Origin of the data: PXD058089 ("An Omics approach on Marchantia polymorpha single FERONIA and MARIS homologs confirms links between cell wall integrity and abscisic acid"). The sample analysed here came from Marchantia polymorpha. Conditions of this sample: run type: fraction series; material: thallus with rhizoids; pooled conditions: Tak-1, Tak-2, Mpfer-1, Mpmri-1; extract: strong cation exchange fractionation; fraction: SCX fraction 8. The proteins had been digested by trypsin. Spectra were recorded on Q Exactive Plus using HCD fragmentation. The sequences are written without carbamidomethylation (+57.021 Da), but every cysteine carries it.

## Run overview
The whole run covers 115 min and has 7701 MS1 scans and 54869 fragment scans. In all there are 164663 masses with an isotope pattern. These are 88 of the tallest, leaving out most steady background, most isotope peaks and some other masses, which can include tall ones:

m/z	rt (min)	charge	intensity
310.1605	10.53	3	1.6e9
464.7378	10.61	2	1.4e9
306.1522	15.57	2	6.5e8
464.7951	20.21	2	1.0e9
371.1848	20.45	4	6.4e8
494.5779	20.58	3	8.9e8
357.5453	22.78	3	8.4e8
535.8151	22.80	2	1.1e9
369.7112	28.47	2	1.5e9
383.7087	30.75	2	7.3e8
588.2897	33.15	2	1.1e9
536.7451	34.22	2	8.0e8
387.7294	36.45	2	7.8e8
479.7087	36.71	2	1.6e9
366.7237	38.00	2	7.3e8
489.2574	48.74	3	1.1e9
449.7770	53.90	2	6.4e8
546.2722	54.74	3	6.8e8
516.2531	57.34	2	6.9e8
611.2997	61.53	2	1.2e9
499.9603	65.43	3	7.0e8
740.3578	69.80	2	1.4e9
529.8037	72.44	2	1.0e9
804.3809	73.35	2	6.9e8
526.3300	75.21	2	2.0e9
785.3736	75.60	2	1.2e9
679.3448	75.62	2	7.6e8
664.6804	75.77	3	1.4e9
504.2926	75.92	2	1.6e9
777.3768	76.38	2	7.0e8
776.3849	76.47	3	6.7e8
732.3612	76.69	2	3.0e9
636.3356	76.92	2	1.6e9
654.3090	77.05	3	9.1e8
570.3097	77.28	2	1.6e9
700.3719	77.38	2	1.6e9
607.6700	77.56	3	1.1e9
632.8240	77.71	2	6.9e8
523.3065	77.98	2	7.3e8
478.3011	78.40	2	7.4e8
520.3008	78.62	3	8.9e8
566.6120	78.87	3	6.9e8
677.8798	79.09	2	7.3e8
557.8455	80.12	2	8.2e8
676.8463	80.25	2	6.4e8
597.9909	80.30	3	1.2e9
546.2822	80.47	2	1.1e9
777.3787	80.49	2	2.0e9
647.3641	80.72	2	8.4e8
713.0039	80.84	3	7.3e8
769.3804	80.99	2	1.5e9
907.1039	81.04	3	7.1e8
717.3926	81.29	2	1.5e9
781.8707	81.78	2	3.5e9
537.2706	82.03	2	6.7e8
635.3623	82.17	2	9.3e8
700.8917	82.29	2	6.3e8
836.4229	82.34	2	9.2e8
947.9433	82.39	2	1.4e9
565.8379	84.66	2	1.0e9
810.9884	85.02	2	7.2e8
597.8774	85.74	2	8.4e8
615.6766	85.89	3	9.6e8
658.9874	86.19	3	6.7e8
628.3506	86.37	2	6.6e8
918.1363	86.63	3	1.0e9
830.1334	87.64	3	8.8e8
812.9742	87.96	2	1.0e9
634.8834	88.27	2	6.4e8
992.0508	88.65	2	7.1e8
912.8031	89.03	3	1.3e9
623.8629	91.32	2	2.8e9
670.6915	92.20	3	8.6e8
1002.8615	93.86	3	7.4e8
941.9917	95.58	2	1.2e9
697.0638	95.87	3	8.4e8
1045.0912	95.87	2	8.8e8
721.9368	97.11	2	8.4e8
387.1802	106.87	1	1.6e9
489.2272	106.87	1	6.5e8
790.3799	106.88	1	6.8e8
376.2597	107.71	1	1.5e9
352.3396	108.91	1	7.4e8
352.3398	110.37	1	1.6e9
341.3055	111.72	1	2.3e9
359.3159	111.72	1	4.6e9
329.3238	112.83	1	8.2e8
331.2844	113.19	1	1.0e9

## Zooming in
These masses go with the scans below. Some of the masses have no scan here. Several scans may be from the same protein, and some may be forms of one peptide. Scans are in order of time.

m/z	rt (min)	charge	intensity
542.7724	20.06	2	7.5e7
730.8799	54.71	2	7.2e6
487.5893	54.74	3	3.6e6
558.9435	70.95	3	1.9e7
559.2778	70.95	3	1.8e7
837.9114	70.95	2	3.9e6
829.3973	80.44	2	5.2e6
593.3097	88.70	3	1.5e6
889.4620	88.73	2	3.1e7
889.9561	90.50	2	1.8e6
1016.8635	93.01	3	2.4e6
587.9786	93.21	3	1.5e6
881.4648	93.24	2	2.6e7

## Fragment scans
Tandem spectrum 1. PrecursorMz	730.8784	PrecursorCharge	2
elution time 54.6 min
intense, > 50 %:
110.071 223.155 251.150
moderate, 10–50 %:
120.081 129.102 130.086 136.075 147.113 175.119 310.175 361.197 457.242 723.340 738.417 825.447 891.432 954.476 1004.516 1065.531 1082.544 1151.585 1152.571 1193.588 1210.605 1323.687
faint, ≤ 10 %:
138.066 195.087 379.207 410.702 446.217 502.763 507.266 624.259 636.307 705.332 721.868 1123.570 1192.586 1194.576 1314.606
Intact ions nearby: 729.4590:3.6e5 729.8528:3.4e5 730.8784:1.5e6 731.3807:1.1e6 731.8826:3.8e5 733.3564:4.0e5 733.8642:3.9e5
Shortlist:
#1 HLQQESPALFYK - 99%
Protein: Malic enzyme (Mp_7g17310, A0AAF6C0Q8)
Assignments:
110.071,immonium H
120.081,immonium F
129.102,y1-H2O
130.086,y1-NH3
136.075,immonium Y
147.113,y1
223.155,a2
251.150,b2
310.175,y2
361.197,b3-H2O
379.207,b3
410.702,b7^2
446.217,b8^2
457.242,y3
502.763,b9^2
507.266,b4
636.307,b5
705.332,b6-H2O
721.868,p-H2O^2
723.340,b6
738.417,y6
825.447,y7
891.432,b8
1004.516,b9
1065.531,y9-NH3
1082.544,y9
1151.585,b10
1192.586,y10-H2O
1193.588,y10-NH3
1210.605,y10
1323.687,y11

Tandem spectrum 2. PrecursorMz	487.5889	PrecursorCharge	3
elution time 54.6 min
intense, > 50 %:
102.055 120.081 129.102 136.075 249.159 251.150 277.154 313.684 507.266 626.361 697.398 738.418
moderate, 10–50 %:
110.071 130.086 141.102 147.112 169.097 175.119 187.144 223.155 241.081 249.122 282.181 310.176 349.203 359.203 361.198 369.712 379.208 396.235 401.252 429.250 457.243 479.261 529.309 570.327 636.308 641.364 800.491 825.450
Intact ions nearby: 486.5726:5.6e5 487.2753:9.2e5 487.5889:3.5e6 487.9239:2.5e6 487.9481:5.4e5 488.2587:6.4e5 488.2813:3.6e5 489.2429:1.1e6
The same neutral mass as scan 1, at another charge and at about the same time. Recurring here: that scan's b3, b4, b5, y1, y2, y3, y6 and y7.
Shortlist:
#1 HLQQESPALFYK - 99%
Protein: Malic enzyme (Mp_7g17310, A0AAF6C0Q8)
Assignments:
102.055,immonium E
110.071,immonium H
120.081,immonium F
129.102,y1-H2O
130.086,y1-NH3
136.075,immonium Y
141.102,int PA-CO
147.112,y1
169.097,int PA
223.155,a2
251.150,b2
277.154,y4-NH3^2
282.181,int PAL
310.176,y2
361.198,b3-H2O
369.712,y6^2
379.208,b3
429.250,int PALF
457.243,y3
507.266,b4
570.327,y4
636.308,b5
641.364,y5
738.418,y6
825.450,y7

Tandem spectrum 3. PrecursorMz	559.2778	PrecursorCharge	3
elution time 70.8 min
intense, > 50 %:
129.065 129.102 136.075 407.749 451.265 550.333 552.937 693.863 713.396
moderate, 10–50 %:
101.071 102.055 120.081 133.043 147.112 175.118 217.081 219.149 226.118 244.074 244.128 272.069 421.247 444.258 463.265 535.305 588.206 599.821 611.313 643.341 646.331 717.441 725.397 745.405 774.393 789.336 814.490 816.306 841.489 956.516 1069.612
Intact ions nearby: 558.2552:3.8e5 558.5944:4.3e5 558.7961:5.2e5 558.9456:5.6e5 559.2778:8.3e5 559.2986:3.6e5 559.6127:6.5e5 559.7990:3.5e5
Shortlist:
#1 QCTSELDKYVYLR with an M+1 precursor - 99%
Protein: Malic enzyme (Mp_7g17310, A0AAF6C0Q8)
Assignments:
101.071,a1
102.055,immonium E
133.043,immonium C(cam)
136.075,immonium Y
175.118,y1
217.081,int SE
244.128,int DK
272.069,b2-NH3
421.247,y6^2
451.265,y3
535.305,y8^2
550.333,y4
552.937,p-H2O^3
588.206,b5-H2O
599.821,y9^2
643.341,y10^2
693.863,y11^2
713.396,y5
841.489,y6
956.516,y7

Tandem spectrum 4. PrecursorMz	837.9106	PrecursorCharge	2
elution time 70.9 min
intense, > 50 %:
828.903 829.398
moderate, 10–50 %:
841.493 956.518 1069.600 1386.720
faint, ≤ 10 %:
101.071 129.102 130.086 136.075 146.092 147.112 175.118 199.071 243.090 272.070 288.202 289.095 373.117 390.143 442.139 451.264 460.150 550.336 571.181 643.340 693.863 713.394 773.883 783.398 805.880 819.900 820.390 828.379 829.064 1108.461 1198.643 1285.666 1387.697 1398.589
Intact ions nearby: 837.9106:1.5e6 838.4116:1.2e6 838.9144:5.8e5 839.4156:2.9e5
Shortlist:
#1 QCTSELDKYVYLR - 99%
Protein: Malic enzyme (Mp_7g17310, A0AAF6C0Q8)
Assignments:
101.071,a1
136.075,immonium Y
175.118,y1
272.070,b2-NH3
288.202,y2
289.095,b2
373.117,b3-NH3
390.143,b3
451.264,y3
460.150,b4-NH3
550.336,y4
643.340,y10^2
693.863,y11^2
713.394,y5
773.883,y12^2
828.903,p-H2O^2
829.398,p-NH3^2
841.493,y6
956.518,y7
1069.600,y8
1108.461,b9-NH3
1198.643,y9
1285.666,y10
1386.720,y11

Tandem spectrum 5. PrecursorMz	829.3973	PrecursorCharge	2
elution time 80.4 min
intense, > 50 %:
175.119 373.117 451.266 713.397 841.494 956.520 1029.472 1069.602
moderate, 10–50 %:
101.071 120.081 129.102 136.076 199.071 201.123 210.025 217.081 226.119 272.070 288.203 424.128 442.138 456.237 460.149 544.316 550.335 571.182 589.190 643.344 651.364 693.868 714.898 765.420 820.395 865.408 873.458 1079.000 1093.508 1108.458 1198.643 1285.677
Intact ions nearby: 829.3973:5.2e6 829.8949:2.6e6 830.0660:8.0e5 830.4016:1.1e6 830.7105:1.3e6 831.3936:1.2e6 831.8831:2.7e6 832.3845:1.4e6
Compared with scan 4, this peptide measures about 17.03 Da lighter. Recurring here: scan 4's y5, y6, y7, y8, y9, y10, y10^2 and y11^2. Moved by the same mass: scan 4's b2 to 272.070, b3 to 373.117.
Shortlist:
#1 (pyro)-QCTSELDKYVYLR - 99%
Protein: Malic enzyme (Mp_7g17310, A0AAF6C0Q8)
Assignments:
101.071,immonium Q
136.076,immonium Y
175.119,y1
199.071,int SE-H2O
217.081,int SE
272.070,b2
288.203,y2
373.117,b3
442.138,b4-H2O
451.266,y3
460.149,b4
550.335,y4
571.182,b5-H2O
589.190,b5
643.344,y10^2
693.868,y11^2
713.397,y5
820.395,p-H2O^2
841.494,y6
956.520,y7
1069.602,y8
1108.458,b9
1198.643,y9
1285.677,y10

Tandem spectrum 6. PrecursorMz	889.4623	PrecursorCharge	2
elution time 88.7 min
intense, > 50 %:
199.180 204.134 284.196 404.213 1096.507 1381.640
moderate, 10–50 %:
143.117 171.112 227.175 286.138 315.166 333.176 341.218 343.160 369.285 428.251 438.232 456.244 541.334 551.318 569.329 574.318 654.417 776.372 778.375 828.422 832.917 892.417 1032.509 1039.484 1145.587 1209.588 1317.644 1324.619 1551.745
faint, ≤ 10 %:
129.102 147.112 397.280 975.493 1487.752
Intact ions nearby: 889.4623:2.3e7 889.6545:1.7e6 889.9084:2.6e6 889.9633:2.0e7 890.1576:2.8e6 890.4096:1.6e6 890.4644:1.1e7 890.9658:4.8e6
Shortlist:
#1 ILGLGDLGFNGM(ox)GIAEGK - 99%
Protein: Malic enzyme (Mp_7g17310, A0AAF6C0Q8)
Assignments:
129.102,y1-H2O
143.117,int LG-CO
147.112,y1
171.112,int LG
199.180,a2
204.134,y2
227.175,b2
284.196,b3
286.138,int LGD
315.166,y3-H2O
333.176,y3
341.218,int LGLG
343.160,int GLGD
369.285,a4
397.280,b4
404.213,y4
541.334,a6
551.318,b6-H2O
569.329,b6
574.318,y6
776.372,y16^2
778.375,y8
828.422,y9-CH4SO
832.917,y17^2
892.417,y9
975.493,y10-CH4SO
1032.509,y11-CH4SO
1039.484,y10
1096.507,y11
1145.587,y12-CH4SO
1209.588,y12
1317.644,y14-CH4SO
1324.619,y13
1381.640,y14
1487.752,y16-CH4SO
1551.745,y16

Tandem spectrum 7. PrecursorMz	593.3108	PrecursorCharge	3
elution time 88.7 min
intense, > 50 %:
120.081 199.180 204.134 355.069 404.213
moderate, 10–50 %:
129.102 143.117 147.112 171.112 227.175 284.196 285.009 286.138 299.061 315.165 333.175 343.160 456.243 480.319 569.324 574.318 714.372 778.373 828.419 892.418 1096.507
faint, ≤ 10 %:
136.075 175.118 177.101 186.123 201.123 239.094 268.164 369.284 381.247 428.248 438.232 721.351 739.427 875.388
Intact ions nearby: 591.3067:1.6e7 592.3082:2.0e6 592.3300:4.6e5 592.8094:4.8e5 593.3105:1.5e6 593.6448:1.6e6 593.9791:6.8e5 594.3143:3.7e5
Same neutral mass as scan 6, at another charge and at about the same time. Recurring here: scan 6's y1, y2, y3, y4, y6, y8, y9 and y11.
Shortlist:
#1 ILGLGDLGFNGM(ox)GIAEGK - 99%
Protein: Malic enzyme (Mp_7g17310, A0AAF6C0Q8)
Assignments:
120.081,immonium F
129.102,y1-H2O
143.117,int LG-CO
147.112,y1
171.112,int LG
186.123,y2-H2O
199.180,a2
204.134,y2
227.175,b2
284.196,b3
286.138,int LGD
315.165,y3-H2O
333.175,y3
343.160,int GLGD
404.213,y4
569.324,b6
574.318,y6
714.372,y8-CH4SO
721.351,y7
739.427,b8
778.373,y8
828.419,y9-CH4SO
875.388,y9-NH3
892.418,y9
1096.507,y11

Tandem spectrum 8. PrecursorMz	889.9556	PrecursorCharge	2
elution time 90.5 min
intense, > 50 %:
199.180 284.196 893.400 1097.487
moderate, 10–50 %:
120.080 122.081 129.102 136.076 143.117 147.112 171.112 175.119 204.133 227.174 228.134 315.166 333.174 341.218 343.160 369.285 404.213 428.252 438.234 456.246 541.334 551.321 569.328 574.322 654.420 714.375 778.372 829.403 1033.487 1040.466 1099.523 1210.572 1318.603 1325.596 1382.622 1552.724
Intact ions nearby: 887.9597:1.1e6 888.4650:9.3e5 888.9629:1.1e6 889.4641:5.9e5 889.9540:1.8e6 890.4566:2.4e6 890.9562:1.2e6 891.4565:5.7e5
Against scan 7, the neutral mass is about 0.99 Da heavier. Recurring here: scan 7's b3, b6, y1, y2, y3, y4, y6 and y8. Shifted by that mass: scan 7's y9 to 893.400, y11 to 1097.487.
Shortlist:
#1 ILGLGDLGFN(deam)GM(ox)GIAEGK - 99%
Protein: Malic enzyme (Mp_7g17310, A0AAF6C0Q8)
Assignments:
120.080,immonium F
129.102,y1-H2O
143.117,int LG-CO
147.112,y1
171.112,int LG
199.180,a2
204.133,y2
227.174,b2
228.134,int GLG
284.196,b3
315.166,y3-H2O
333.174,y3
341.218,int LGLG
343.160,int GLGD
404.213,y4
541.334,a6
551.321,b6-H2O
569.328,b6
574.322,y6
714.375,y8-CH4SO
778.372,y8
829.403,y9-CH4SO
893.400,y9
1033.487,y11-CH4SO
1040.466,y10
1097.487,y11
1210.572,y12
1325.596,y13
1382.622,y14
1552.724,y16

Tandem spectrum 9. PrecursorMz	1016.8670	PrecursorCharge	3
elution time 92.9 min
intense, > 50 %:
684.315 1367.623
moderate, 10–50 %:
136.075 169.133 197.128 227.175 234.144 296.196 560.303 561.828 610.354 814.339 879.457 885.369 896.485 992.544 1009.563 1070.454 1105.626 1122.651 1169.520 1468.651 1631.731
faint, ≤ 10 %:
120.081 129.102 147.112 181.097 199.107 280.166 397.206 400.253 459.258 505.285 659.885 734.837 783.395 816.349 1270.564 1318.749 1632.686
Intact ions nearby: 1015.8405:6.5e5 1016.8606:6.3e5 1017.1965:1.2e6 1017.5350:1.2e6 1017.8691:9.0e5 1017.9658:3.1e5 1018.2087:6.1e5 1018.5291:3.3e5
Shortlist:
#1 LLINNAQELLPVVYTPTVGQACQEYSK - 99%
Protein: Malic enzyme (Mp_7g17310, A0AAF6C0Q8)
Assignments:
129.102,y1-H2O
136.075,immonium Y
147.112,y1
169.133,int PV-CO
197.128,int PV
199.107,y3^2
227.175,b2
234.144,y2
296.196,int PVV
397.206,y3
459.258,int PVVY
560.303,int PVVYT
684.315,y12^2
734.837,y13^2
814.339,y6
879.457,b8-NH3
885.369,y7
896.485,b8
992.544,b9-NH3
1009.563,b9
1070.454,y9
1105.626,b10-NH3
1122.651,b10
1169.520,y10
1270.564,y11
1367.623,y12
1631.731,y14

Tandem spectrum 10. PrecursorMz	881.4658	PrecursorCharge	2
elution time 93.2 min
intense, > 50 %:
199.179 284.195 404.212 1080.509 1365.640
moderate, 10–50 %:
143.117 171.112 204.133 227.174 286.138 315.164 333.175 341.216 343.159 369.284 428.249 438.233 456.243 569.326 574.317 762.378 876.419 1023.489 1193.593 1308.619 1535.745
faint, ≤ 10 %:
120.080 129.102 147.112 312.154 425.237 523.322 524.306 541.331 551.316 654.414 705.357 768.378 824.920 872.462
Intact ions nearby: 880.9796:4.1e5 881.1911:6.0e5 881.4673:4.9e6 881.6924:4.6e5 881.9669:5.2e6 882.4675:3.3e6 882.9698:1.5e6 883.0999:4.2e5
Against scan 6, this peptide measures about 15.99 Da lighter. Shared peaks include scan 6's b2, b3, b6, y1, y2, y3, y4 and y6. Shifted by that mass: that scan's y8 to 762.378, y9 to 876.419, y10 to 1023.489, y11 to 1080.509, y12 to 1193.593.
Shortlist:
#1 ILGLGDLGFNGMGIAEGK - 99%
Protein: Malic enzyme (Mp_7g17310, A0AAF6C0Q8)
Assignments:
120.080,immonium F
129.102,y1-H2O
143.117,int LG-CO
147.112,y1
171.112,int LG
199.179,a2
204.133,y2
227.174,b2
284.195,b3
286.138,int LGD
315.164,y3-H2O
333.175,y3
341.216,int LGLG
343.159,int GLGD
404.212,y4
541.331,a6
551.316,b6-H2O
569.326,b6
574.317,y6
705.357,y7
762.378,y8
768.378,y16^2
824.920,y17^2
872.462,p-H2O^2
876.419,y9
1023.489,y10
1080.509,y11
1193.593,y12
1308.619,y13
1365.640,y14
1535.745,y16

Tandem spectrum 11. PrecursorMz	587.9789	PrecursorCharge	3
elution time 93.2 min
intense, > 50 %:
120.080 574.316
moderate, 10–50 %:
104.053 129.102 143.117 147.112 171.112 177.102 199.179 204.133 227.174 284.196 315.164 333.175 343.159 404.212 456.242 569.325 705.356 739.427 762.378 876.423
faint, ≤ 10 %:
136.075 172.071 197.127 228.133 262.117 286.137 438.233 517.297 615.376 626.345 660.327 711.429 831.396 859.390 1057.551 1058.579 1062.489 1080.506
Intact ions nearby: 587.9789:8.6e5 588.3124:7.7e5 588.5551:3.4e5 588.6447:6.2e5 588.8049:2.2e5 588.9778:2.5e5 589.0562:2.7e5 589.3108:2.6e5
The same neutral mass as scan 10, in a different charge state and at about the same time. The peaks in common include that scan's y2, y3, y4, y6, y7, y8, y9 and y11.
Shortlist:
#1 ILGLGDLGFNGMGIAEGK - 99%
Protein: Malic enzyme (Mp_7g17310, A0AAF6C0Q8)
Assignments:
104.053,immonium M
120.080,immonium F
129.102,y1-H2O
143.117,int LG-CO
147.112,y1
171.112,int LG
172.071,int NG
199.179,a2
204.133,y2
227.174,b2
228.133,int GLG
262.117,int FN
284.196,b3
286.137,int LGD
315.164,y3-H2O
333.175,y3
343.159,int GLGD
404.212,y4
517.297,y5
569.325,b6
574.316,y6
705.356,y7
739.427,b8
762.378,y8
859.390,y9-NH3
876.423,y9
1057.551,b11
1062.489,y11-H2O
1080.506,y11

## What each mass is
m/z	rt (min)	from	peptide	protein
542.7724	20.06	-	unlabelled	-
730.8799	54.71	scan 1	HLQQESPALFYK	Malic enzyme (A0AAF6C0Q8)
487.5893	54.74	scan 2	HLQQESPALFYK	Malic enzyme (A0AAF6C0Q8)
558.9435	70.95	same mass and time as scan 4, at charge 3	QCTSELDKYVYLR	Malic enzyme (A0AAF6C0Q8)
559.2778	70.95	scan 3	QCTSELDKYVYLR with an M+1 precursor	Malic enzyme (A0AAF6C0Q8)
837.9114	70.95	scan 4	QCTSELDKYVYLR	Malic enzyme (A0AAF6C0Q8)
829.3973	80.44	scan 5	(pyro)-QCTSELDKYVYLR	Malic enzyme (A0AAF6C0Q8)
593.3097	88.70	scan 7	ILGLGDLGFNGM(ox)GIAEGK	Malic enzyme (A0AAF6C0Q8)
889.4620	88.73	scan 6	ILGLGDLGFNGM(ox)GIAEGK	Malic enzyme (A0AAF6C0Q8)
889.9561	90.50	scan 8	ILGLGDLGFN(deam)GM(ox)GIAEGK	Malic enzyme (A0AAF6C0Q8)
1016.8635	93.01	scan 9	LLINNAQELLPVVYTPTVGQACQEYSK	Malic enzyme (A0AAF6C0Q8)
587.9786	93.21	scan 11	ILGLGDLGFNGMGIAEGK	Malic enzyme (A0AAF6C0Q8)
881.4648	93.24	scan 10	ILGLGDLGFNGMGIAEGK	Malic enzyme (A0AAF6C0Q8)

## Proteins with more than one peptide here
- Scans 1, 2, 3, 4, 5, 6, 7, 8, 9, 10 and 11: 4 peptides of Malic enzyme (Mp_7g17310, A0AAF6C0Q8). These scans cover residues 12-63 and 105-122 of its 1019 residues.